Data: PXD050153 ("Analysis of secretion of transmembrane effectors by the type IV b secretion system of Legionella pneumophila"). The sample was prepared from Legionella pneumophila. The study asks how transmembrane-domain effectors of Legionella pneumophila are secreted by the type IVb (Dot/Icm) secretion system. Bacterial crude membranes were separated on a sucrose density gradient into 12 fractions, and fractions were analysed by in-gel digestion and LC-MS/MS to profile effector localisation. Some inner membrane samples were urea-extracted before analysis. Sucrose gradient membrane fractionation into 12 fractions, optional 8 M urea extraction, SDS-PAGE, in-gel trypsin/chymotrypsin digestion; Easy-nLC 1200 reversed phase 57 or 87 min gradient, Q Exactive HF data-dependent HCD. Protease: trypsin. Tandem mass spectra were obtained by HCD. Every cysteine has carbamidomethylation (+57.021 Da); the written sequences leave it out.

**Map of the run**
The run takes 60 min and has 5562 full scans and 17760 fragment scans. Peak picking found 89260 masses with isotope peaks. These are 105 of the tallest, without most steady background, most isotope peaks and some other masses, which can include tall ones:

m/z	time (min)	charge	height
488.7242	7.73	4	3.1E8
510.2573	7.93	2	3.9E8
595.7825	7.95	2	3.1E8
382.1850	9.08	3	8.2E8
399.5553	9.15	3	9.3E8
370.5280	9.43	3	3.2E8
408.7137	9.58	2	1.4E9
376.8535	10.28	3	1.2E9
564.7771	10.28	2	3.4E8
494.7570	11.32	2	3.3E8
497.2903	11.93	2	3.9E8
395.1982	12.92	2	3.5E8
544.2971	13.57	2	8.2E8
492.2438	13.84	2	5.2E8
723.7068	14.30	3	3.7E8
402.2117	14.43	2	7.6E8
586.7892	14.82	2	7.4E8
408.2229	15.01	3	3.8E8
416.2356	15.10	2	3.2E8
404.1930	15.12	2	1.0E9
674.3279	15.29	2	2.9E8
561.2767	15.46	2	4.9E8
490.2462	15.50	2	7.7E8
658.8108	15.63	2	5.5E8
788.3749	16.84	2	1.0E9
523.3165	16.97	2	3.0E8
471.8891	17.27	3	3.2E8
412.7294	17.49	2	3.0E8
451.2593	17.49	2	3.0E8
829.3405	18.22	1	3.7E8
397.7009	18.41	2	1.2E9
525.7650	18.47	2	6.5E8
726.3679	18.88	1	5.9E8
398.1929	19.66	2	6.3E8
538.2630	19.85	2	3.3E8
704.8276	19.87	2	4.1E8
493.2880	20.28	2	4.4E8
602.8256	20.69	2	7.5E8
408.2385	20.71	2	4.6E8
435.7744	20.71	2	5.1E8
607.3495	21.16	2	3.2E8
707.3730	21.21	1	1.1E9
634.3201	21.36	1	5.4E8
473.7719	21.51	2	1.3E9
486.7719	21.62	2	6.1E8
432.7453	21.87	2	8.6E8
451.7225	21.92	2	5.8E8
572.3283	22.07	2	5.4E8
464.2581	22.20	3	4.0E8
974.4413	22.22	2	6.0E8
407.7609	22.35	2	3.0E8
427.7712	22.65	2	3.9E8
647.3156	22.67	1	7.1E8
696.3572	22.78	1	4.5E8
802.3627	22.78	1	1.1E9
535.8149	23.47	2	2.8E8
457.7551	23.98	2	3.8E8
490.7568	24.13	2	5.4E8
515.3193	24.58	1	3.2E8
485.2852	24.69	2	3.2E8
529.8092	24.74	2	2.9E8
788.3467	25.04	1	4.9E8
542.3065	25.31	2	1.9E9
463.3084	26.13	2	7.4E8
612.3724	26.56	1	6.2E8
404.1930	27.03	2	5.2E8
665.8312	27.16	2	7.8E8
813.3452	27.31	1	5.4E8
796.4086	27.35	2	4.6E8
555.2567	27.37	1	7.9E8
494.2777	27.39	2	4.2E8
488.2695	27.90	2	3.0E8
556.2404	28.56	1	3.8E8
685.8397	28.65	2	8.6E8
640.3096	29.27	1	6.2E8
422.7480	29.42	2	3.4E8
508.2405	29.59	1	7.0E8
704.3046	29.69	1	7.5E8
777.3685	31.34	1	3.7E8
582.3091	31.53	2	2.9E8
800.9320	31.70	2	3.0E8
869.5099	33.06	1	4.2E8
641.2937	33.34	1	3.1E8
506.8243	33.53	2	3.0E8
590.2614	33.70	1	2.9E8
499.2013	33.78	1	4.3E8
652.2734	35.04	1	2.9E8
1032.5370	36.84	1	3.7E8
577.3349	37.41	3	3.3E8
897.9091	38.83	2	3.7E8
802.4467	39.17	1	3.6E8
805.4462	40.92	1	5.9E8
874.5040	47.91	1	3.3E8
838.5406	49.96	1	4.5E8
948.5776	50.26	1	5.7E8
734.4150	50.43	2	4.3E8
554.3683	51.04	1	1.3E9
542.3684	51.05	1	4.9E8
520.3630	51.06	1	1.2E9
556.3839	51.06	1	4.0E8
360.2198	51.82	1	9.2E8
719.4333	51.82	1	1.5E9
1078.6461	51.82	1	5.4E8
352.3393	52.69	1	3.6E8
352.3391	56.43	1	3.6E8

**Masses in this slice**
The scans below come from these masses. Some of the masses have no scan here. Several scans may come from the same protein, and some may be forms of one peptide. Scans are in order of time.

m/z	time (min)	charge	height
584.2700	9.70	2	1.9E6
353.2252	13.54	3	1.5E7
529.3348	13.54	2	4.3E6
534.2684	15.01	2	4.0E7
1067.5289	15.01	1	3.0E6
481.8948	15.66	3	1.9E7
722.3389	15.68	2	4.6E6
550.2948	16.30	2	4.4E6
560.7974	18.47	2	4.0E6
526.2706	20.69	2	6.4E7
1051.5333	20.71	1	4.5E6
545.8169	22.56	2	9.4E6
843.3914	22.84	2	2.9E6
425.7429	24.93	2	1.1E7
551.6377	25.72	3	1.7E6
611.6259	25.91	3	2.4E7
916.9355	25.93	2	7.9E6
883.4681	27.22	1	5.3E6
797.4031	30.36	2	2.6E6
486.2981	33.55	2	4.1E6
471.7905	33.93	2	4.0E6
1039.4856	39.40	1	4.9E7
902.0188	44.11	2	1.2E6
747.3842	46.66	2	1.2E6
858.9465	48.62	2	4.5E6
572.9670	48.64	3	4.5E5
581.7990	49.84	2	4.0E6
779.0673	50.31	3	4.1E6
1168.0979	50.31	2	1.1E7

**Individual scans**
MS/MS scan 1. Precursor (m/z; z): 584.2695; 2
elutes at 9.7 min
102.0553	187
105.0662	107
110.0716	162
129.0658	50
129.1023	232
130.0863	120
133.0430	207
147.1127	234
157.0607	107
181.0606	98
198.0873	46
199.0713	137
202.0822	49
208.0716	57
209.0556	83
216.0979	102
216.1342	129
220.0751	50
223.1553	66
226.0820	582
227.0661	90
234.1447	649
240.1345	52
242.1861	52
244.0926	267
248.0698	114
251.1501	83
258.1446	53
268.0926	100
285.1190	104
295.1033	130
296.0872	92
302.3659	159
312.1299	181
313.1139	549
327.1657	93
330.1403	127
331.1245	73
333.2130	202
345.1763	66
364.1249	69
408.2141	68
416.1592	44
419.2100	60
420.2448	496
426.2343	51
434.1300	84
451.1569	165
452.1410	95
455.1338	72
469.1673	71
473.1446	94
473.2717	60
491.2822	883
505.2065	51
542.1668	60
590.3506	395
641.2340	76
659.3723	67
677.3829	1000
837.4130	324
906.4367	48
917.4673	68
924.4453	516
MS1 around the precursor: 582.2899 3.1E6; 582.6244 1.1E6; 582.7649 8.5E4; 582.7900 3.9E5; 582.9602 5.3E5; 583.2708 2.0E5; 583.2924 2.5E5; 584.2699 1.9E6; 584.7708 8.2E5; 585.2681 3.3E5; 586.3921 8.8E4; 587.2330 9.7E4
Potential peptides: {"ENSCSVASVSK": "99%"}
From: VipA (vipA, Q5ZYI2)
Labelled peaks: a1 at 102.0553, y1-18 at 129.1023, y1-17 at 130.0863, imm. C(cam) at 133.0430, y1 at 147.1127, internal NS at 202.0822, a2 at 216.0979, y2-18 at 216.1342, internal SC-28 at 220.0751, b2-18 at 226.0820, b2-17 at 227.0661, y2 at 234.1447, internal SVA-18 at 240.1345, b2 at 244.0926, internal SC at 248.0698, internal SVA at 258.1446, b3-18 at 313.1139, b3 at 331.1245, y3 at 333.2130, internal SVAS at 345.1763, y8^2+ at 419.2100, y4 at 420.2448, b4-18 at 473.1446, y5-18 at 473.2717, y5 at 491.2822, y6 at 590.3506, y7-18 at 659.3723, y7 at 677.3829, y8 at 837.4130, y9-18 at 906.4367, y9 at 924.4453

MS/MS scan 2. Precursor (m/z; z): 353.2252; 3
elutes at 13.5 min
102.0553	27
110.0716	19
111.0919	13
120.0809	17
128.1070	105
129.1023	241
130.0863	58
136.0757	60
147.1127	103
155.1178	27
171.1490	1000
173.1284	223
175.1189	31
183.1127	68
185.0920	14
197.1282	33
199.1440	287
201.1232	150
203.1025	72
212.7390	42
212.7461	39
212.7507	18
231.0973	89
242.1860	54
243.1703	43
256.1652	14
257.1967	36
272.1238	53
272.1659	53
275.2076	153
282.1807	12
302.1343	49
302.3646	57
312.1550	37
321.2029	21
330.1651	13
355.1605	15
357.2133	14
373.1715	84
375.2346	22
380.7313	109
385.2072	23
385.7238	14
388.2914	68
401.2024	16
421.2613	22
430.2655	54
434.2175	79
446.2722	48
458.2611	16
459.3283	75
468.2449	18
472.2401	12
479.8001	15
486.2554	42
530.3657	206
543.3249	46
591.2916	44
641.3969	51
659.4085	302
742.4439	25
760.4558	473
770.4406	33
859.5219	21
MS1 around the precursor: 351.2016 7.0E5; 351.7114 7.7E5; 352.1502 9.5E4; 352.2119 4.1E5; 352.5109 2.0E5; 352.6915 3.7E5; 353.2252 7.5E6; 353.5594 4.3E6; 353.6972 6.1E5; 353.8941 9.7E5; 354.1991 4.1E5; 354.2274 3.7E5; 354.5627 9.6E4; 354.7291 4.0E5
Potential peptides: {"VVVTEAAIKK": "99%"}
From: Large ribosomal subunit protein uL4 (rplD, Q5ZYP2)
Labelled peaks: imm. E at 102.0553, y1-18 at 129.1023, y1-17 at 130.0863, y1 at 147.1127, a2 at 171.1490, internal VT-28 at 173.1284, internal VT-18 at 183.1127, b2 at 199.1440, internal VT at 201.1232, internal TE-28 at 203.1025, internal TE at 231.0973, internal IK at 242.1860, internal AAI at 256.1652, y2-18 at 257.1967, internal EAA at 272.1238, y2 at 275.2076, internal TEA at 302.1343, internal VTE-18 at 312.1550, y6-18^2+ at 321.2029, internal VTE at 330.1651, internal TEAA at 373.1715, y7^2+ at 380.7313, internal EAAI at 385.2072, y3 at 388.2914, internal VTEA at 401.2024, y8-18^2+ at 421.2613, y8^2+ at 430.2655, y4 at 459.3283, y9^2+ at 479.8001, y5 at 530.3657, y6-18 at 641.3969, y6 at 659.4085, y7-18 at 742.4439, y7 at 760.4558, y8 at 859.5219

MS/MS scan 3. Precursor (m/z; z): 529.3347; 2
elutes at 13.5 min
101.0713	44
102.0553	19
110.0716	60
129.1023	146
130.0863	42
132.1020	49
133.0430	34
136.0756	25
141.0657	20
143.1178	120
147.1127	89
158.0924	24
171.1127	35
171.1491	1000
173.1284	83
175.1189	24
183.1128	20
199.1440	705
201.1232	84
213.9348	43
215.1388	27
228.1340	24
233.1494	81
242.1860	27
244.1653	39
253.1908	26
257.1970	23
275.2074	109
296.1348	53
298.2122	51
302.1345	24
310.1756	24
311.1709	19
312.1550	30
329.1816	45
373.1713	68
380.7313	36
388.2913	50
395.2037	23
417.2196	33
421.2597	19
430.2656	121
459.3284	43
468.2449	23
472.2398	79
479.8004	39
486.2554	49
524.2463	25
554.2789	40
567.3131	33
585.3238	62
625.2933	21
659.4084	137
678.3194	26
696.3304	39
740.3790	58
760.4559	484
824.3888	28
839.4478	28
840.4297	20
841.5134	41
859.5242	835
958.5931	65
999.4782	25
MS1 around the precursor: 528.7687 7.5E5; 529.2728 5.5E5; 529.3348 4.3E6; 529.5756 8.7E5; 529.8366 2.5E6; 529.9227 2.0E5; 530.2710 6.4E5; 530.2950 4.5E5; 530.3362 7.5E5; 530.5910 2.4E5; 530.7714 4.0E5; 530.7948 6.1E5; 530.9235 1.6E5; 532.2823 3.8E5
The same neutral mass as scan 2, at another charge and at about the same time. Shared peaks include that scan's y3, y4, y6, y7, y7^2+, y8, y8^2+ and y9^2+.
Potential peptides: {"VVVTEAAIKK": "99%"}
From: Large ribosomal subunit protein uL4 (rplD, Q5ZYP2)
Labelled peaks: imm. E at 102.0553, y1-18 at 129.1023, y1-17 at 130.0863, y1 at 147.1127, a2 at 171.1491, internal VT-28 at 173.1284, internal VT-18 at 183.1128, b2 at 199.1440, internal VT at 201.1232, internal IK at 242.1860, y2-18 at 257.1970, y2 at 275.2074, b3 at 298.2122, internal TEA at 302.1345, internal TEAA at 373.1713, y7^2+ at 380.7313, y3 at 388.2913, y8-18^2+ at 421.2597, y8^2+ at 430.2656, y4 at 459.3284, y9^2+ at 479.8004, y6 at 659.4084, y7 at 760.4559, y8-18 at 841.5134, y8 at 859.5242, y9 at 958.5931

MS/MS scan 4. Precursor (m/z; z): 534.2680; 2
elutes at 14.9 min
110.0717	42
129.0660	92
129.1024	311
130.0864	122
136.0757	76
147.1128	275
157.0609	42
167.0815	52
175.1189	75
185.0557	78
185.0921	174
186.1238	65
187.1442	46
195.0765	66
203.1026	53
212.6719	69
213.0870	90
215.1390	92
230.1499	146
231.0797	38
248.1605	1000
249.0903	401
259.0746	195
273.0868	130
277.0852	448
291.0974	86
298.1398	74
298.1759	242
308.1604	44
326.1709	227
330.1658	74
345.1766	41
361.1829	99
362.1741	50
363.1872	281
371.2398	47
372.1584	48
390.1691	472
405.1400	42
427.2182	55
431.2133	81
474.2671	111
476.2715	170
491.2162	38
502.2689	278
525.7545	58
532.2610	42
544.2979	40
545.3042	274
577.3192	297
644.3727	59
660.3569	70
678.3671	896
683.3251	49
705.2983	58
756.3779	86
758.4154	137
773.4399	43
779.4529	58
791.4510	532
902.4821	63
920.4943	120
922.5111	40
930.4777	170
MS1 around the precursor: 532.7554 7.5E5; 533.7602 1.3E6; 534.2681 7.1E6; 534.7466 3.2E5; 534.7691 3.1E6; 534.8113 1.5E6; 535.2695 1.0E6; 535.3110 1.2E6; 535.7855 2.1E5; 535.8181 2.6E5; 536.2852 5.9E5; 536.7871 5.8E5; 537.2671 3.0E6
Potential peptides: {"M(ox)EITTIDTK": "99%"}
From: Large ribosomal subunit protein uL4 (rplD, Q5ZYP2)
Labelled peaks: y1-18 at 129.1024, y1-17 at 130.0864, y1 at 147.1128, internal TT-18 at 185.0921, internal IT-28 at 187.1442, internal TT at 203.1026, b2-64 at 213.0870, internal IT at 215.1390, y2-18 at 230.1499, y2 at 248.1605, a2 at 249.0903, b2-18 at 259.0746, b2 at 277.0852, b3-64 at 326.1709, internal TID at 330.1658, y3-18 at 345.1766, a3 at 362.1741, y3 at 363.1872, b3-18 at 372.1584, b3 at 390.1691, b4-64 at 427.2182, internal TTID at 431.2133, y4 at 476.2715, b4 at 491.2162, p-64^2+ at 502.2689, p-17^2+ at 525.7545, y5 at 577.3192, y6-18 at 660.3569, y6 at 678.3671, b7-64 at 756.3779, y7-18 at 773.4399, y7 at 791.4510, y8-18 at 902.4821, y8 at 920.4943

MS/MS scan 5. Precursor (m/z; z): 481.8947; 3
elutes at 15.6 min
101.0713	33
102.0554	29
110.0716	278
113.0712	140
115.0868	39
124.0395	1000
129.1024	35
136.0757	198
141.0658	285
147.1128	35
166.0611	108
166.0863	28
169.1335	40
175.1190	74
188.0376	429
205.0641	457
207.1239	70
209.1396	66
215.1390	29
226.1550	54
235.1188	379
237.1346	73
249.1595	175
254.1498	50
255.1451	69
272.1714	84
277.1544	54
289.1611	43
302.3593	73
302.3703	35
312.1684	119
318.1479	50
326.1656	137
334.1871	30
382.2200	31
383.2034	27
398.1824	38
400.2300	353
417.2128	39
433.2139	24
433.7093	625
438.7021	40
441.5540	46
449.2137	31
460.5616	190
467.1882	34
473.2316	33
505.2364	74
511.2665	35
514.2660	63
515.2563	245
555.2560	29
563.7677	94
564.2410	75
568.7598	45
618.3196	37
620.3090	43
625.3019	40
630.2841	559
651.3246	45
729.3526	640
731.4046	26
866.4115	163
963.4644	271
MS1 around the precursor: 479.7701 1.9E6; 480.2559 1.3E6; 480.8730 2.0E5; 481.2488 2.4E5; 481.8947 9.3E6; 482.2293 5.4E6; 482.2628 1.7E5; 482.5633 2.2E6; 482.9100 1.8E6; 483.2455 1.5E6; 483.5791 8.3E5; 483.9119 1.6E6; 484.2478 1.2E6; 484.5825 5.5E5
Potential peptides: {"GM(ox)IYPHVDDQPR": "99%"}
From: Phosphatidylglycerol--prolipoprotein diacylglyceryl transferase (lgt, Q5ZRL2)
Labelled peaks: imm. Q at 101.0713, imm. H at 110.0716, imm. Y at 136.0757, b2-64 at 141.0658, y1 at 175.1190, b2 at 205.0641, internal PH-28 at 207.1239, internal HV-28 at 209.1396, internal PH at 235.1188, internal HV at 237.1346, internal IY-28 at 249.1595, b3-64 at 254.1498, y2-17 at 255.1451, y2 at 272.1714, internal IY at 277.1544, b3 at 318.1479, internal PHV at 334.1871, y3-18 at 382.2200, y3-17 at 383.2034, internal YPH at 398.1824, y3 at 400.2300, b4-64 at 417.2128, y7^2+ at 433.7093, internal PHVD at 449.2137, p-64^3+ at 460.5616, internal HVDD at 467.1882, y8-18^2+ at 473.2316, internal IYPH at 511.2665, b5-64 at 514.2660, y4 at 515.2563, y9-17^2+ at 555.2560, y9^2+ at 563.7677, internal PHVDD at 564.2410, y10^2+ at 620.3090, y5 at 630.2841, b6-64 at 651.3246, y6 at 729.3526, y7 at 866.4115, y8 at 963.4644

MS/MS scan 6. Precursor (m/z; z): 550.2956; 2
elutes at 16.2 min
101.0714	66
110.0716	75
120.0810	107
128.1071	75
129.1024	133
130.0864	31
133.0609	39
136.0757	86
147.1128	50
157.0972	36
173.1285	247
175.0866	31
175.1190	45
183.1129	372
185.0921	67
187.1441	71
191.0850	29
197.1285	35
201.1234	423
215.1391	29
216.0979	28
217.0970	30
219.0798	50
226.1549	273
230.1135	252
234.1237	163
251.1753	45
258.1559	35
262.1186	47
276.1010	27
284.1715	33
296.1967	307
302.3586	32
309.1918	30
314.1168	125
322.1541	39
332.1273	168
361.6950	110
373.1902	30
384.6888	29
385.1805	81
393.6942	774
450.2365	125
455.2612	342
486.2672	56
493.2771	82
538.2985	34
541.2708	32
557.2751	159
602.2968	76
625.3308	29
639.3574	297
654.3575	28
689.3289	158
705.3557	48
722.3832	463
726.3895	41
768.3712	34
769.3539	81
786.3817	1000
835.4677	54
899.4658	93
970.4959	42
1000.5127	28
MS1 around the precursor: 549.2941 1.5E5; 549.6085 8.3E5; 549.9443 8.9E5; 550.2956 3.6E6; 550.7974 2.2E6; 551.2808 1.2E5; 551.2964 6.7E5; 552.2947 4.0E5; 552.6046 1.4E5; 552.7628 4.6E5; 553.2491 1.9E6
Potential peptides: {"VTIPSM(ox)PKPN": "99%"}
From: VipA (vipA, Q5ZYI2)
Labelled peaks: y1 at 133.0609, internal PS-28 at 157.0972, a2 at 173.1285, b2-18 at 183.1129, internal PS at 185.0921, internal TI-28 at 187.1441, internal TI-18 at 197.1285, b2 at 201.1234, internal TI at 215.1391, internal PK at 226.1549, y2 at 230.1135, b3-18 at 296.1967, internal PSM(ox)-18 at 314.1168, internal PSM(ox) at 332.1273, y7-64^2+ at 361.6950, internal M(ox)PK at 373.1902, y7-18^2+ at 384.6888, y7-17^2+ at 385.1805, y7^2+ at 393.6942, y8^2+ at 450.2365, y4 at 455.2612, y5-64 at 538.2985, internal PSM(ox)PK at 557.2751, y5 at 602.2968, y6-64 at 625.3308, y6 at 689.3289, y7-64 at 722.3832, y7-18 at 768.3712, y7-17 at 769.3539, y7 at 786.3817, y8-64 at 835.4677, y8 at 899.4658, y9 at 1000.5127

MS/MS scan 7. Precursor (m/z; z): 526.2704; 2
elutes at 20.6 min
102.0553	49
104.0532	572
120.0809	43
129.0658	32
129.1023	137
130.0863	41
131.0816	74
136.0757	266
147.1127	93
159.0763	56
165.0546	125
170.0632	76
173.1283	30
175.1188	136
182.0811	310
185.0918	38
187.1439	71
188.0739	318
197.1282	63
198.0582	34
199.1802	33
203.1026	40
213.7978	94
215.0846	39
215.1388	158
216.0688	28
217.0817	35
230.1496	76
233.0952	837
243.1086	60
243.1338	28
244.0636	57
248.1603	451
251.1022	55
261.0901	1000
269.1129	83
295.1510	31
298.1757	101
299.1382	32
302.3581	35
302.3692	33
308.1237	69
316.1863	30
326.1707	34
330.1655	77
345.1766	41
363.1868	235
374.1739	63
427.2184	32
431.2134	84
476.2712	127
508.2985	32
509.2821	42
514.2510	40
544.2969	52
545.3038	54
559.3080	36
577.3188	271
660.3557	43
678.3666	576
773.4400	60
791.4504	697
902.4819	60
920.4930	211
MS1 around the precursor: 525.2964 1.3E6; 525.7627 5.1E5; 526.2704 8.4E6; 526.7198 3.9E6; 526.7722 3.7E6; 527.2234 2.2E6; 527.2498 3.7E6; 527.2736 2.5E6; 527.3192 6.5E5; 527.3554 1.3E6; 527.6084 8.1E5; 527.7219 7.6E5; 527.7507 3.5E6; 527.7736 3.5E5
Compared with scan 4, this peptide measures about 16.00 Da lighter. Recurring here: that scan's y1, y2, y3, y4, y5, y6, y7 and y8. Moved by the same mass: scan 4's b2 to 261.0901, b3 to 374.1739.
Potential peptides: {"MEITTIDTK": "99%"}
From: Large ribosomal subunit protein uL4 (rplD, Q5ZYP2)
Labelled peaks: imm. E at 102.0553, imm. M at 104.0532, y1-18 at 129.1023, y1-17 at 130.0863, y1 at 147.1127, internal TT-18 at 185.0918, internal IT-28 at 187.1439, internal IT-18 at 197.1282, internal TT at 203.1026, internal IT at 215.1388, internal DT at 217.0817, y2-18 at 230.1496, a2 at 233.0952, internal EI at 243.1338, y2 at 248.1603, b2 at 261.0901, internal ITT-18 at 298.1757, internal ITT at 316.1863, internal TID at 330.1655, y3-18 at 345.1766, y3 at 363.1868, b3 at 374.1739, internal TTID at 431.2134, y4 at 476.2712, y5-18 at 559.3080, y5 at 577.3188, y6-18 at 660.3557, y6 at 678.3666, y7-18 at 773.4400, y7 at 791.4504, y8-18 at 902.4819, y8 at 920.4930

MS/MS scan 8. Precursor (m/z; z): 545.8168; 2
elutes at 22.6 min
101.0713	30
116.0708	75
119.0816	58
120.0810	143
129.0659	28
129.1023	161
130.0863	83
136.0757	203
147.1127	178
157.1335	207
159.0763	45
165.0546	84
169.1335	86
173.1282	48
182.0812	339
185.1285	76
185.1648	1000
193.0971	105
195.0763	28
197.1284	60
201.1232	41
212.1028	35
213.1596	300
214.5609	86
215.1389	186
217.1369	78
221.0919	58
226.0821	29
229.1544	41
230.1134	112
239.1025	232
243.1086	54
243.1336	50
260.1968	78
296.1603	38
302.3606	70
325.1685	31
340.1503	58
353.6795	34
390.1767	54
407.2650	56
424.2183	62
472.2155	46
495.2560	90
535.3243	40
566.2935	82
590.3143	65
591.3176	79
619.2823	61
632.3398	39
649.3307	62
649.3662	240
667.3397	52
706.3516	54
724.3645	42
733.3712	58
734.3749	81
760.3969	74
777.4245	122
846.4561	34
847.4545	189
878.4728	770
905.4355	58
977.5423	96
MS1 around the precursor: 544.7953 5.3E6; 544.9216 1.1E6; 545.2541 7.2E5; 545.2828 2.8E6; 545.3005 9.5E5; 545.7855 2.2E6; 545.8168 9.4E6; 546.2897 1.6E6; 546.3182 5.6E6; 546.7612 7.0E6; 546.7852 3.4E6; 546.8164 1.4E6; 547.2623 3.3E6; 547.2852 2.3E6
Potential peptides: {"LVTQNQFLK": "99%"}
From: VipA (vipA, Q5ZYI2)
Labelled peaks: imm. Q at 101.0713, imm. F at 120.0810, y1-18 at 129.1023, y1-17 at 130.0863, y1 at 147.1127, internal VT-28 at 173.1282, a2 at 185.1648, internal VT at 201.1232, internal TQ-18 at 212.1028, b2 at 213.1596, internal TQ at 230.1134, internal QN at 243.1086, y2 at 260.1968, internal NQF at 390.1767, y3 at 407.2650, internal TQNQ at 472.2155, y4 at 535.3243, y5-17 at 632.3398, y5 at 649.3662, b6-17 at 667.3397, y6-17 at 760.3969, y6 at 777.4245, y7 at 878.4728, y8 at 977.5423

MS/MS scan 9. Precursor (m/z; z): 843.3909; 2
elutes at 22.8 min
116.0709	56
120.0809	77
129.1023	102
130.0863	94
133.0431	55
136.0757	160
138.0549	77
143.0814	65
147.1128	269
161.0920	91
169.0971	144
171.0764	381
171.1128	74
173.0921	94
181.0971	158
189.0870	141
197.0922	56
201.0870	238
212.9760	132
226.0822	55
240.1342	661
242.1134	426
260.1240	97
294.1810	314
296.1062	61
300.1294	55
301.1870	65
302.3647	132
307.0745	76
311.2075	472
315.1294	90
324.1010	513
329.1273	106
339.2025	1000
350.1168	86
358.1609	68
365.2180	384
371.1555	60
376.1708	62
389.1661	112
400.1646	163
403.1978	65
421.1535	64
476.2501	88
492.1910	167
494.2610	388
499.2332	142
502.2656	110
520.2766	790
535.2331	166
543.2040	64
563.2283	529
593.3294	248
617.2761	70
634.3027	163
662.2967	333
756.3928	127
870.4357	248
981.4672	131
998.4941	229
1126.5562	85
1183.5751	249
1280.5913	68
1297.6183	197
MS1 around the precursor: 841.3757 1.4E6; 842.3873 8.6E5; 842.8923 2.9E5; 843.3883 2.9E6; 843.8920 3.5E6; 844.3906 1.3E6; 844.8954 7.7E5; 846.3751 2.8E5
Potential peptides: no reliable match

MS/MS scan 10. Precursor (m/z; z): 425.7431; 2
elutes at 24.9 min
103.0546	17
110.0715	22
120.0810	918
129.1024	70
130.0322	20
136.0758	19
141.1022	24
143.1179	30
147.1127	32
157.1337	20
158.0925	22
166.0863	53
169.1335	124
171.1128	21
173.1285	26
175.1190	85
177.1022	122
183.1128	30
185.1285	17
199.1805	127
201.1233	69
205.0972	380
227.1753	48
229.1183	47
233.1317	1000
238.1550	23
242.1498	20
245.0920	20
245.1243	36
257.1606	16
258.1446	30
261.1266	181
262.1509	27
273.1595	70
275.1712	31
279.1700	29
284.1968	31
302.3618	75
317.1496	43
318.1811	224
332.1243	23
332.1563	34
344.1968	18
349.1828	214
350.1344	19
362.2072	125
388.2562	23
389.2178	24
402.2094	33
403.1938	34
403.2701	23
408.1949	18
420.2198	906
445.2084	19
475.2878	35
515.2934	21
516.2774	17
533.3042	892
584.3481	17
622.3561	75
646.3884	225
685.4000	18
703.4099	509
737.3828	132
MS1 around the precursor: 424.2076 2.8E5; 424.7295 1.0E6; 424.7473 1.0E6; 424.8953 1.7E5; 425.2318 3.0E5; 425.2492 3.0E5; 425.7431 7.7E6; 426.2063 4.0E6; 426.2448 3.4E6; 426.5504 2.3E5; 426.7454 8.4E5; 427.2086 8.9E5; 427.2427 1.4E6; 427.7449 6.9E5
Potential peptides: {"FGLLASSR": "99%"}
From: DoxX family protein (C3928_10760, A0A133WX65)
Labelled peaks: imm. F at 120.0810, internal GL-28 at 143.1179, internal LA-28 at 157.1337, y1-17 at 158.0925, internal GL at 171.1128, y1 at 175.1190, a2 at 177.1022, internal LA at 185.1285, internal LL-28 at 199.1805, b2 at 205.0972, internal LL at 227.1753, y2-17 at 245.1243, y2 at 262.1509, internal GLL at 284.1968, b3 at 318.1811, y3-17 at 332.1563, y3 at 349.1828, y4-18 at 402.2094, y4-17 at 403.1938, y4 at 420.2198, y5-18 at 515.2934, y5-17 at 516.2774, y5 at 533.3042, y6 at 646.3884, y7-18 at 685.4000, y7 at 703.4099

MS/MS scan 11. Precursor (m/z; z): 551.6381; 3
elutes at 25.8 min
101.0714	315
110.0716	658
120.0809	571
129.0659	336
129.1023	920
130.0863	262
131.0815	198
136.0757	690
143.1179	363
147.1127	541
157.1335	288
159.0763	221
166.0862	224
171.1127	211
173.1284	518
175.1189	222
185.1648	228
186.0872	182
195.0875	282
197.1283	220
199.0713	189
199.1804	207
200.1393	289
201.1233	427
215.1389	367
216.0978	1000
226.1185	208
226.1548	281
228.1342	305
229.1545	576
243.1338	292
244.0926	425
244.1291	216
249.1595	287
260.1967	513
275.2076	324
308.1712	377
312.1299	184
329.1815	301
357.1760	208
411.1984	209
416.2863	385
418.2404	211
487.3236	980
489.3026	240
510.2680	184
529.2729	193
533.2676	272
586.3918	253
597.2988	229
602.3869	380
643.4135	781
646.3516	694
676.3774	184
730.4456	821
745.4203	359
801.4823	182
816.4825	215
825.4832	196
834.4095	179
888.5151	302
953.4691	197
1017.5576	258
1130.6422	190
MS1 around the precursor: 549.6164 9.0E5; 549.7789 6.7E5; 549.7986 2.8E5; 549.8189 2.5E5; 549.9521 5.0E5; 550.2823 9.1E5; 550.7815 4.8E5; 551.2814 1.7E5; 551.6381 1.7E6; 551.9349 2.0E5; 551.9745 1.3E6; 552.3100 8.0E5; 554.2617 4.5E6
Potential peptides: {"TNIGHLESASGVAGVIK": "99%"}
From: SDR family NAD(P)-dependent oxidoreductase (JBJ86_10440, A0AAN5T143)
Labelled peaks: imm. H at 110.0716, y1-18 at 129.1023, y1-17 at 130.0863, y1 at 147.1127, b2-17 at 199.0713, b2 at 216.0978, internal SGV-18 at 226.1185, internal GVA at 228.1342, internal SGV at 244.1291, y2 at 260.1967, internal IGH at 308.1712, b3 at 329.1815, y4 at 416.2863, y5 at 487.3236, y6 at 586.3918, y7 at 643.4135, y8 at 730.4456, y9 at 801.4823, b8-18 at 834.4095, y10 at 888.5151, y11 at 1017.5576, y12 at 1130.6422

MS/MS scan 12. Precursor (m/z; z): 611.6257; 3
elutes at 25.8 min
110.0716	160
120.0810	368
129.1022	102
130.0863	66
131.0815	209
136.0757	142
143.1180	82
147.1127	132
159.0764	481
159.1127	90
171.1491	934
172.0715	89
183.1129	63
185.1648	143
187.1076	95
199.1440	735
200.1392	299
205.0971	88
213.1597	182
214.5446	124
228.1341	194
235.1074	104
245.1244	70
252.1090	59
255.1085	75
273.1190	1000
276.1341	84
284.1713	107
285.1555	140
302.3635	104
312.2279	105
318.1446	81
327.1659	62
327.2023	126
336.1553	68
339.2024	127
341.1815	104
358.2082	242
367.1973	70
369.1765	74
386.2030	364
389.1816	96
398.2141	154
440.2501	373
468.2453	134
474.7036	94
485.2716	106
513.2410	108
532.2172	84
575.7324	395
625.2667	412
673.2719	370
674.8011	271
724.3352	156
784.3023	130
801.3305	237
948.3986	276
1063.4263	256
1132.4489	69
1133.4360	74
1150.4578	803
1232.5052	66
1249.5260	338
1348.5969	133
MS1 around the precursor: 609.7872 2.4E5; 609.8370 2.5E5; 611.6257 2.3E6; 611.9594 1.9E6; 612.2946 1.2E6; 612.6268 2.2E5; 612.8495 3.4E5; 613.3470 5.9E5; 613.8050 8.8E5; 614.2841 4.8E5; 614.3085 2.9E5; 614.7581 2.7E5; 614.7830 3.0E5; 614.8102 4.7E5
Potential peptides: {"TGNLVVVSDFQCDNHK": "99%"}
From: Large ribosomal subunit protein uL4 (rplD, Q5ZYP2)
Labelled peaks: imm. H at 110.0716, imm. F at 120.0810, y1-18 at 129.1022, y1-17 at 130.0863, a2 at 131.0815, y1 at 147.1127, b2 at 159.0764, internal VS-28 at 159.1127, internal VV-28 at 171.1491, internal GN at 172.0715, internal LV-28 at 185.1648, internal VS at 187.1076, internal VV at 199.1440, internal NL-28 at 200.1392, internal LV at 213.1597, internal NL at 228.1341, a3 at 245.1244, internal NH at 252.1090, b3-18 at 255.1085, b3 at 273.1190, internal FQ at 276.1341, y2 at 284.1713, internal GNL at 285.1555, internal LVV at 312.2279, internal NLV at 327.2023, a4 at 358.2082, b4-17 at 369.1765, b4 at 386.2030, y3 at 398.2141, b5-17 at 468.2453, y7^2+ at 474.7036, b5 at 485.2716, y4 at 513.2410, y8^2+ at 532.2172, y9^2+ at 575.7324, y10^2+ at 625.2667, y5 at 673.2719, y11^2+ at 674.8011, y12^2+ at 724.3352, y6-17 at 784.3023, y6 at 801.3305, y7 at 948.3986, y8 at 1063.4263, y9-18 at 1132.4489, y9-17 at 1133.4360, y9 at 1150.4578, y10-17 at 1232.5052, y10 at 1249.5260, y11 at 1348.5969

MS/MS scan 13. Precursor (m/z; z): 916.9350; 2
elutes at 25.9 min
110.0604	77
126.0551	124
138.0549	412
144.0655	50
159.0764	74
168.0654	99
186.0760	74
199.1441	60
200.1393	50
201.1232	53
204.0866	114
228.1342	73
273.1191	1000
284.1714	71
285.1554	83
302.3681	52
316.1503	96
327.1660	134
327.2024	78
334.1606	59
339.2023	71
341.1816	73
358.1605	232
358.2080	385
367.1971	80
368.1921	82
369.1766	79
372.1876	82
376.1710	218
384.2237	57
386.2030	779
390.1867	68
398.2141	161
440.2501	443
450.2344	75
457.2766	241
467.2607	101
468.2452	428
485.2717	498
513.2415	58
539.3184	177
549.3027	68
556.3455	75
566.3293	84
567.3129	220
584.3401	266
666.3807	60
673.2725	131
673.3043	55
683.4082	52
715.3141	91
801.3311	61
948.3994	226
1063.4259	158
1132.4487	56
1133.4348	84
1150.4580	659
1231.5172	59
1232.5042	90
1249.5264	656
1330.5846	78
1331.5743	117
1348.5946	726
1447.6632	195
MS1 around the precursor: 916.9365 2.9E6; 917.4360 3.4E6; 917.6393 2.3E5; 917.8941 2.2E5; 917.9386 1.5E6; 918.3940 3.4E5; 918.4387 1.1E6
The same neutral mass as scan 12, in a different charge state and at about the same time. Recurring here: scan 12's y4, y5, y6, y7, y8, y9, y10 and y11.
Potential peptides: {"TGNLVVVSDFQCDNHK": "99%"}
From: Large ribosomal subunit protein uL4 (rplD, Q5ZYP2)
Labelled peaks: b2 at 159.0764, internal VV at 199.1441, internal NL-28 at 200.1393, internal NL at 228.1342, b3 at 273.1191, y2 at 284.1714, internal GNL at 285.1554, internal NLV at 327.2024, a4 at 358.2080, b4-18 at 368.1921, b4-17 at 369.1766, internal GNLV at 384.2237, b4 at 386.2030, y3 at 398.2141, a5 at 457.2766, b5-18 at 467.2607, b5-17 at 468.2452, b5 at 485.2717, y4 at 513.2415, a6 at 556.3455, b6-18 at 566.3293, b6-17 at 567.3129, b6 at 584.3401, b7-17 at 666.3807, y5 at 673.2725, b7 at 683.4082, y6 at 801.3311, y7 at 948.3994, y8 at 1063.4259, y9-18 at 1132.4487, y9-17 at 1133.4348, y9 at 1150.4580, y10-18 at 1231.5172, y10-17 at 1232.5042, y10 at 1249.5264, y11-18 at 1330.5846, y11-17 at 1331.5743, y11 at 1348.5946, y12 at 1447.6632

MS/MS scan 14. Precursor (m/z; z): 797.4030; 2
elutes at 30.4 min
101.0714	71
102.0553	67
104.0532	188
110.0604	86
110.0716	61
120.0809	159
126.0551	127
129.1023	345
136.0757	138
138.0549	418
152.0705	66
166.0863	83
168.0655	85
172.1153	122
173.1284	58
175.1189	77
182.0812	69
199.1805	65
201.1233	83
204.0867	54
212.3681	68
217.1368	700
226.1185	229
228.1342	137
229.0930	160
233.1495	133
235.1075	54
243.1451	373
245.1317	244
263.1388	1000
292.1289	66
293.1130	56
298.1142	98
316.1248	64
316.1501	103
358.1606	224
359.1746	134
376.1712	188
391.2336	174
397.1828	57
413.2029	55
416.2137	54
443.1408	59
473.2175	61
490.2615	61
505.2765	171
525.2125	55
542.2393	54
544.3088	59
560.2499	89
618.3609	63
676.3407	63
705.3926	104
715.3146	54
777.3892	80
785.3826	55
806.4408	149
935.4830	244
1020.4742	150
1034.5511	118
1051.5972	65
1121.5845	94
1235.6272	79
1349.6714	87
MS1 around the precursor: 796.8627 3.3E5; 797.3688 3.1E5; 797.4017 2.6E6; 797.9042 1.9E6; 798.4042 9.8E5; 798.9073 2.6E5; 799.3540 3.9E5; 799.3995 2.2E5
Potential peptides: {"MLNNSVETSINKPF": "99%"}
From: DoxX family protein (C3928_10760, A0A133WX65)
Labelled peaks: imm. E at 102.0553, imm. M at 104.0532, imm. F at 120.0809, y1 at 166.0863, internal SI-28 at 173.1284, internal SI at 201.1233, a2 at 217.1368, internal LN at 228.1342, internal NN at 229.0930, internal NK at 243.1451, b2 at 245.1317, y2 at 263.1388, internal NNS-18 at 298.1142, internal NNS at 316.1248, internal SVE at 316.1501, b3 at 359.1746, y3 at 391.2336, internal TSIN at 416.2137, b4 at 473.2175, y4 at 505.2765, b5-18 at 542.2393, b5 at 560.2499, y5 at 618.3609, y6 at 705.3926, y7 at 806.4408, y8 at 935.4830, y9 at 1034.5511, y10 at 1121.5845, y11 at 1235.6272, y12 at 1349.6714

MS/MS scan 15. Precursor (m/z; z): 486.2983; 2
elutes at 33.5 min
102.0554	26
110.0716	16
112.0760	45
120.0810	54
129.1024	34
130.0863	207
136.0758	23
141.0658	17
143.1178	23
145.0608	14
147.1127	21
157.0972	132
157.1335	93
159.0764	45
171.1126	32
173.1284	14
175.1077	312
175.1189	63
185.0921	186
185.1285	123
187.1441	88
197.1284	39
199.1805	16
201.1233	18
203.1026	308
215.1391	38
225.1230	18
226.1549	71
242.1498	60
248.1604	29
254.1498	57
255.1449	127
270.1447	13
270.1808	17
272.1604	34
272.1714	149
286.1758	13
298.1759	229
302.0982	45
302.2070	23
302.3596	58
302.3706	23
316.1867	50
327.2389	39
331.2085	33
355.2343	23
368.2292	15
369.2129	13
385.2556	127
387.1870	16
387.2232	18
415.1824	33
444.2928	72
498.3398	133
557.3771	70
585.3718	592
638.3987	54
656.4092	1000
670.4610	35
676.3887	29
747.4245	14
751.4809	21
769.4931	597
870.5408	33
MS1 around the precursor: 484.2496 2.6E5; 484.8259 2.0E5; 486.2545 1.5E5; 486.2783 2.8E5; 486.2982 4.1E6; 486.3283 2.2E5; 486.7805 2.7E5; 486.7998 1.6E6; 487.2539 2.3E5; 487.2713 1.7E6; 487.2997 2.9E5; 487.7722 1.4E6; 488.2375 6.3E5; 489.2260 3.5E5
Potential peptides: {"TTIASLLPR": "99%"}
From: ATP-dependent lipid A-core flippase (msbA, Q5ZUH9)
Labelled peaks: internal AS-18 at 141.0658, internal IA-28 at 157.1335, internal AS at 159.0764, internal SL-28 at 173.1284, a2 at 175.1077, y1 at 175.1189, b2-18 at 185.0921, internal IA at 185.1285, internal TI-28 at 187.1441, internal TI-18 at 197.1284, internal SL at 201.1233, b2 at 203.1026, internal TI at 215.1391, internal IAS-18 at 254.1498, y2-17 at 255.1449, internal IAS at 272.1604, y2 at 272.1714, internal TIA at 286.1758, b3-18 at 298.1759, b3 at 316.1867, y3-17 at 368.2292, b4-18 at 369.2129, y3 at 385.2556, b4 at 387.2232, y4 at 498.3398, y5 at 585.3718, y6-18 at 638.3987, y6 at 656.4092, y7-18 at 751.4809, y7 at 769.4931, y8 at 870.5408

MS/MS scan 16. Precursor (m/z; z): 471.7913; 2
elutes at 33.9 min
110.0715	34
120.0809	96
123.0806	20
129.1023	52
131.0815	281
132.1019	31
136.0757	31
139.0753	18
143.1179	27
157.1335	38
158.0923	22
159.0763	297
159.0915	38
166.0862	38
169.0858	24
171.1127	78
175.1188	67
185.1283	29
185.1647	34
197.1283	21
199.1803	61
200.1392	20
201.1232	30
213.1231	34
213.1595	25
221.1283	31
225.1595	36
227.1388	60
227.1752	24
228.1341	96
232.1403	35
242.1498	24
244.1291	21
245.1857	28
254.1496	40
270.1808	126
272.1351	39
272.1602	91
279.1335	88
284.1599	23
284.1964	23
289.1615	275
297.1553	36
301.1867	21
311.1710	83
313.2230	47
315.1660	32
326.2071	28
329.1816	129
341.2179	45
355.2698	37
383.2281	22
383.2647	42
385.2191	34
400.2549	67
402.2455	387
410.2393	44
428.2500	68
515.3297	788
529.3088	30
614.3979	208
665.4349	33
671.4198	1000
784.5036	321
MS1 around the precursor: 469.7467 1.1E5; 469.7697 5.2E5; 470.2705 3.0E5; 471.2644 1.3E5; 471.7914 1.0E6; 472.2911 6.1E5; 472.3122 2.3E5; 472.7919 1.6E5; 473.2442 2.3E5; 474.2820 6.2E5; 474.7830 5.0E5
Potential peptides: {"SALGVILGGR": "99%"}
From: Phosphatidylglycerol--prolipoprotein diacylglyceryl transferase (lgt, Q5ZRL2)
Labelled peaks: a2 at 131.0815, internal LG-28 at 143.1179, internal AL-28 at 157.1335, y1-17 at 158.0923, b2 at 159.0763, internal LG at 171.1127, y1 at 175.1188, internal AL at 185.1283, internal VI-28 at 185.1647, internal IL-28 at 199.1803, internal VI at 213.1595, internal IL at 227.1752, internal LGG at 228.1341, y2 at 232.1403, internal ALG at 242.1498, b3-18 at 254.1496, internal LGV at 270.1808, y3-17 at 272.1351, b3 at 272.1602, internal ILG at 284.1964, y3 at 289.1615, a4 at 301.1867, b4-18 at 311.1710, b4 at 329.1816, internal ALGV at 341.2179, internal LGVI at 383.2647, y4-17 at 385.2191, a5 at 400.2549, y4 at 402.2455, b5-18 at 410.2393, b5 at 428.2500, y5 at 515.3297, y6 at 614.3979, y7 at 671.4198, y8 at 784.5036

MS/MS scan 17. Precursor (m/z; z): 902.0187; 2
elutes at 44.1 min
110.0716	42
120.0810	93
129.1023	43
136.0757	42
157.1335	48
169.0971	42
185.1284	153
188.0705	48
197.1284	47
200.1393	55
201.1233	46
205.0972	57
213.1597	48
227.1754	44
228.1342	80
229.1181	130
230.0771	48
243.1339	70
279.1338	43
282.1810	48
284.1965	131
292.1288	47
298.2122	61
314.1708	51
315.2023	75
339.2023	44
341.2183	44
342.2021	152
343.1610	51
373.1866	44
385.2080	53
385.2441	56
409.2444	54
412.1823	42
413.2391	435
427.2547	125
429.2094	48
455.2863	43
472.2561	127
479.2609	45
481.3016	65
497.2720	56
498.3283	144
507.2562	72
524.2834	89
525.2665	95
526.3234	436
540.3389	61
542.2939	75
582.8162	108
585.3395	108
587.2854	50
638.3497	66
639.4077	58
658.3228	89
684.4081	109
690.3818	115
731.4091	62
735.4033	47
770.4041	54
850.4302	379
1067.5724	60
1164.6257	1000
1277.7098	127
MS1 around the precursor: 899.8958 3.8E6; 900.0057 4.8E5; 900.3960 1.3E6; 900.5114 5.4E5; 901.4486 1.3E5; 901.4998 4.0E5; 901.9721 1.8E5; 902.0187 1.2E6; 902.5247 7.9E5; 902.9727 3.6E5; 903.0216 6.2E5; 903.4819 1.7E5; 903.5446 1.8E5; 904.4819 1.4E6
Potential peptides: {"ALVEIIPPEGIQIDPAK": "90%"}
From: DUF3141 domain-containing protein (JBJ86_15055, A0AAN5T208)
Labelled peaks: y1-18 at 129.1023, a2 at 157.1335, internal PA at 169.0971, b2 at 185.1284, y2-18 at 200.1393, y2-17 at 201.1233, internal LV at 213.1597, internal II at 227.1754, internal VE at 229.1181, internal EI at 243.1339, b3 at 284.1965, y3 at 315.2023, internal LVE at 342.2021, a4 at 385.2441, b4 at 413.2391, internal LVEI at 455.2863, a5 at 498.3283, internal PEGIQ at 525.2665, b5 at 526.3234, y11^2+ at 582.8162, internal PEGIQI at 638.3497, b6 at 639.4077, y10 at 1067.5724, y11 at 1164.6257, y12 at 1277.7098

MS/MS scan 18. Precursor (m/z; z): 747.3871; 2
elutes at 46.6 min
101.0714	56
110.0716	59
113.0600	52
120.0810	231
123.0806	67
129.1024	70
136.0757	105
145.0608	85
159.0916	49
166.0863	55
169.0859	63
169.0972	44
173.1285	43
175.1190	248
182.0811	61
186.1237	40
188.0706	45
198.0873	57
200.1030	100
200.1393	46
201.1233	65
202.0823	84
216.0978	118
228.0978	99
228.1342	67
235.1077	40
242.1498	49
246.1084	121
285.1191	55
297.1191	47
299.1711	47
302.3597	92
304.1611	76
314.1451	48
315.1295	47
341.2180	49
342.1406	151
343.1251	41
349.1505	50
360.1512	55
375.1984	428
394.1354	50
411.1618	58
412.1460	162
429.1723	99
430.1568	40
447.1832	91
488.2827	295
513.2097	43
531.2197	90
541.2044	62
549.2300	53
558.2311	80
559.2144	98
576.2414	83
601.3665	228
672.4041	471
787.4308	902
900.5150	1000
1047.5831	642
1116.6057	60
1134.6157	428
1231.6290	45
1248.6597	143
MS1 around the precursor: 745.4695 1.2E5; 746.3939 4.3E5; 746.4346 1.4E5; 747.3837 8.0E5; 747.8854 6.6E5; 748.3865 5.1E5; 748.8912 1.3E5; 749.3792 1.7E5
Potential peptides: {"SGTNSFLDALIAER": "99%"}
From: SDR family NAD(P)-dependent oxidoreductase (JBJ86_10440, A0AAN5T143)
Labelled peaks: imm. F at 120.0810, b2 at 145.0608, y1 at 175.1190, internal TN-18 at 198.0873, internal NS at 202.0823, internal TN at 216.0978, b3-18 at 228.0978, internal SF at 235.1077, b3 at 246.1084, y2 at 304.1611, b4-18 at 342.1406, b4-17 at 343.1251, internal NSF at 349.1505, b4 at 360.1512, y3 at 375.1984, b5-18 at 429.1723, b5-17 at 430.1568, b5 at 447.1832, y4 at 488.2827, b6-18 at 576.2414, y5 at 601.3665, y6 at 672.4041, y7 at 787.4308, y8 at 900.5150, y9 at 1047.5831, y10-18 at 1116.6057, y10 at 1134.6157, y11-17 at 1231.6290, y11 at 1248.6597

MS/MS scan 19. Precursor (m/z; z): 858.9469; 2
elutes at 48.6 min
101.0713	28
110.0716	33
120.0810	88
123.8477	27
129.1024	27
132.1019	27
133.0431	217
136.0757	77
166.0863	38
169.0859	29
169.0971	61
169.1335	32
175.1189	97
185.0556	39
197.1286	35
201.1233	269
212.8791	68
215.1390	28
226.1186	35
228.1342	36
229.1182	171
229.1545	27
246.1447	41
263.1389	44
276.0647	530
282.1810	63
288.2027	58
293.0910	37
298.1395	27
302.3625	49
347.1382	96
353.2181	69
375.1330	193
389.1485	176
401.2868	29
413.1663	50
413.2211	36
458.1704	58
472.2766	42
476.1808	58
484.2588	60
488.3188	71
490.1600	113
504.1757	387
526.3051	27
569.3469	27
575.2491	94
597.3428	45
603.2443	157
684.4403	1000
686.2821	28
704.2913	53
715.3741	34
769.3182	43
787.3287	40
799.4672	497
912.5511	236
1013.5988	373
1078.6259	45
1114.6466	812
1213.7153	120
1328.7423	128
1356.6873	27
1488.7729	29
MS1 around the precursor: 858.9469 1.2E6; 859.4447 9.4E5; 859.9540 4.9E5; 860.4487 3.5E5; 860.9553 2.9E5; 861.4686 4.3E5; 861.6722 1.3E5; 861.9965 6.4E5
Potential peptides: {"DICDVTTIDPVSLLR": "99%"}
From: Large ribosomal subunit protein uL4 (rplD, Q5ZYP2)
Labelled peaks: imm. C(cam) at 133.0431, internal PV-28 at 169.1335, y1 at 175.1189, internal PV at 197.1286, a2 at 201.1233, internal TI at 215.1390, b2 at 229.1182, internal CD at 276.0647, y2 at 288.2027, internal CDV at 375.1330, b3 at 389.1485, y3 at 401.2868, a4 at 476.1808, y4 at 488.3188, b4 at 504.1757, a5 at 575.2491, b5 at 603.2443, y6 at 684.4403, b6-18 at 686.2821, b6 at 704.2913, b7-18 at 787.3287, y7 at 799.4672, y8 at 912.5511, y9 at 1013.5988, y10 at 1114.6466, y11 at 1213.7153, y12 at 1328.7423, y13 at 1488.7729

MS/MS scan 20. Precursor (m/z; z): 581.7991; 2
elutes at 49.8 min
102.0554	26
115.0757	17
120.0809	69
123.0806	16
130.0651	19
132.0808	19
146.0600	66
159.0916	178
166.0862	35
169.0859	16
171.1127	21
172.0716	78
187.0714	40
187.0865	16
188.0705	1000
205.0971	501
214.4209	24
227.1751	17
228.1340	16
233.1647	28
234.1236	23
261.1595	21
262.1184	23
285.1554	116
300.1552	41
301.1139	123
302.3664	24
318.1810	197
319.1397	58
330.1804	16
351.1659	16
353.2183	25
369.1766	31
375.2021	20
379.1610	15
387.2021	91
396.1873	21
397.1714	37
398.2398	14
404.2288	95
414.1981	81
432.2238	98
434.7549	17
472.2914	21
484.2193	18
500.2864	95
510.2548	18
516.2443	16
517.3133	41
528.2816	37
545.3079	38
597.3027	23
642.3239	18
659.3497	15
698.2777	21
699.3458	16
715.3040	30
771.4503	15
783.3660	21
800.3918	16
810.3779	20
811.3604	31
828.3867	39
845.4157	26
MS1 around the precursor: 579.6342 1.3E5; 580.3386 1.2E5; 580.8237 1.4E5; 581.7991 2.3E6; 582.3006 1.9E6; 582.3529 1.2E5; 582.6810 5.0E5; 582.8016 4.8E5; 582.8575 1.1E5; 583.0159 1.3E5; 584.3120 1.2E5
Potential peptides: {"LGNFINGELW": "99%"}
From: Phosphatidylglycerol--prolipoprotein diacylglyceryl transferase (lgt, Q5ZRL2)
Labelled peaks: imm. E at 102.0554, imm. F at 120.0809, imm. W at 159.0916, b2 at 171.1127, y1-18 at 187.0865, y1 at 205.0971, b3 at 285.1554, internal GEL at 300.1552, internal NGE at 301.1139, y2 at 318.1810, internal GNF at 319.1397, internal NFI at 375.2021, a4 at 404.2288, internal INGE at 414.1981, b4 at 432.2238, a5 at 517.3133, b5-17 at 528.2816, b5 at 545.3079, b6-17 at 642.3239, b6 at 659.3497, b7-17 at 699.3458, b8-17 at 828.3867, b8 at 845.4157

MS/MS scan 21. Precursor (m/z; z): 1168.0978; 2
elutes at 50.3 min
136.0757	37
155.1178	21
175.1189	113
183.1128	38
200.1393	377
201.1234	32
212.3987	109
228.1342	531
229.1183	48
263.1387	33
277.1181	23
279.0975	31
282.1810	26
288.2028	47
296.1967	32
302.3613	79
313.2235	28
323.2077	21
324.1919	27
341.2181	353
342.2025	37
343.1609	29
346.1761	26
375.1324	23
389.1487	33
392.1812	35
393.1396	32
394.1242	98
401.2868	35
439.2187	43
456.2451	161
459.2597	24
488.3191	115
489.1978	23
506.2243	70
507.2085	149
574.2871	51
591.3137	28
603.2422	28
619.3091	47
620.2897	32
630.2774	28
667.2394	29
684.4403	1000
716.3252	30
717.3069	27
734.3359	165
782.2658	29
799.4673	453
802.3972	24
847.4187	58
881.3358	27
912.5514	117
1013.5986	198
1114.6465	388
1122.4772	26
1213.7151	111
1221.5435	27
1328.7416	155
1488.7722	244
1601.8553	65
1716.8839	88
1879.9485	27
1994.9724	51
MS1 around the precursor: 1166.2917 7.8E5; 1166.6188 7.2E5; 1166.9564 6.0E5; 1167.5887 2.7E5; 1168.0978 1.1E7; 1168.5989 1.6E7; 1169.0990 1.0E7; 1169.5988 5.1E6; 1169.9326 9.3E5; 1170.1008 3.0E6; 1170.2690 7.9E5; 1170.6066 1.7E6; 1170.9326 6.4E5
Against scan 19, the neutral mass is about 618.30 Da heavier. Recurring here: that scan's y6, y7, y8, y9, y10, y11, y12 and y13. Moved by the same mass: that scan's b2 to 847.4187 (b7 here), b4 to 1122.4772 (b9 here), b5 to 1221.5435 (b10 here).
Potential peptides: {"NLIDYDICDVTTIDPVSLLR": "99%"}
From: Large ribosomal subunit protein uL4 (rplD, Q5ZYP2)
Labelled peaks: imm. Y at 136.0757, y1 at 175.1189, internal VT-18 at 183.1128, a2 at 200.1393, internal VT at 201.1234, b2 at 228.1342, internal ID at 229.1183, internal DY at 279.0975, y2 at 288.2028, a3 at 313.2235, b3-18 at 323.2077, b3-17 at 324.1919, b3 at 341.2181, internal LID at 342.2025, internal CDV at 375.1324, internal DIC at 389.1487, internal IDY at 392.1812, internal DYD at 394.1242, y3 at 401.2868, b4-17 at 439.2187, b4 at 456.2451, y4 at 488.3191, internal IDYD at 507.2085, a5 at 591.3137, b5 at 619.3091, y6 at 684.4403, b6-18 at 716.3252, b6-17 at 717.3069, b6 at 734.3359, y7 at 799.4673, b7 at 847.4187, y8 at 912.5514, y9 at 1013.5986, y10 at 1114.6465, b9 at 1122.4772, y11 at 1213.7151, b10 at 1221.5435, y12 at 1328.7416, y13 at 1488.7722, y14 at 1601.8553, y15 at 1716.8839, y16 at 1879.9485, y17 at 1994.9724

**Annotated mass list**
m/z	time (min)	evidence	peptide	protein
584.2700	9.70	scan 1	ENSCSVASVSK	vipA
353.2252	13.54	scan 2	VVVTEAAIKK	rplD
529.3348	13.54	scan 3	VVVTEAAIKK	rplD
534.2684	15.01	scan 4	M(ox)EITTIDTK	rplD
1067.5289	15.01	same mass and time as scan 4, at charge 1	M(ox)EITTIDTK	rplD
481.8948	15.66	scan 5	GM(ox)IYPHVDDQPR	lgt
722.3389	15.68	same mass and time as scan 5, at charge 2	GM(ox)IYPHVDDQPR	lgt
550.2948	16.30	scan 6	VTIPSM(ox)PKPN	vipA
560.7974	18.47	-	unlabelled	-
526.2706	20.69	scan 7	MEITTIDTK	rplD
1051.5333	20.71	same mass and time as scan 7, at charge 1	MEITTIDTK	rplD
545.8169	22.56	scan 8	LVTQNQFLK	vipA
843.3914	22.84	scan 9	unlabelled	-
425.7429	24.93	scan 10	FGLLASSR	DoxX family protein (A0A133WX65)
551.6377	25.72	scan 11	TNIGHLESASGVAGVIK	SDR family NAD(P)-dependent oxidoreductase (A0AAN5T143)
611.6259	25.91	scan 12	TGNLVVVSDFQCDNHK	rplD
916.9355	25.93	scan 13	TGNLVVVSDFQCDNHK	rplD
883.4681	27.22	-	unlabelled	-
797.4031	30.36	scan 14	MLNNSVETSINKPF	DoxX family protein (A0A133WX65)
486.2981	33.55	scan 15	TTIASLLPR	msbA
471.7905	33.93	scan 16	SALGVILGGR	lgt
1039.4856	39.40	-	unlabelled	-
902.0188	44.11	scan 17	ALVEIIPPEGIQIDPAK	DUF3141 domain-containing protein (A0AAN5T208)
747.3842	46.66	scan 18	SGTNSFLDALIAER	SDR family NAD(P)-dependent oxidoreductase (A0AAN5T143)
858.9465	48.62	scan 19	DICDVTTIDPVSLLR	rplD
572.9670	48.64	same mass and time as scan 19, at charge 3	DICDVTTIDPVSLLR	rplD
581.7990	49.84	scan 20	LGNFINGELW	lgt
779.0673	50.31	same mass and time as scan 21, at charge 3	NLIDYDICDVTTIDPVSLLR	rplD
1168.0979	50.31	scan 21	NLIDYDICDVTTIDPVSLLR	rplD

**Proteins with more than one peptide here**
- Scans 1, 6 and 8: 3 peptides of VipA (vipA, Q5ZYI2). These scans cover residues 174-182, 246-256 and 297-306 of its 352 residues.
- Scans 2, 3, 4, 7, 12, 13, 19 and 21: 5 peptides of Large ribosomal subunit protein uL4 (rplD, Q5ZYP2). These scans cover residues 2-10, 116-131, 164-183 and 187-196 of its 202 residues.
- Scans 5, 16 and 20: 3 peptides of Phosphatidylglycerol--prolipoprotein diacylglyceryl transferase (lgt, Q5ZRL2). These scans cover residues 60-69, 140-149 and 158-169 of its 256 residues.
- Scans 10 and 14: 2 peptides of DoxX family protein (C3928_10760, A0A133WX65). These scans cover residues 1-14 and 154-161 of its 165 residues.
- Scans 11 and 18: 2 peptides of SDR family NAD(P)-dependent oxidoreductase (JBJ86_10440, A0AAN5T143). These scans cover residues 1635-1648 and 2205-2221 of its 3780 residues.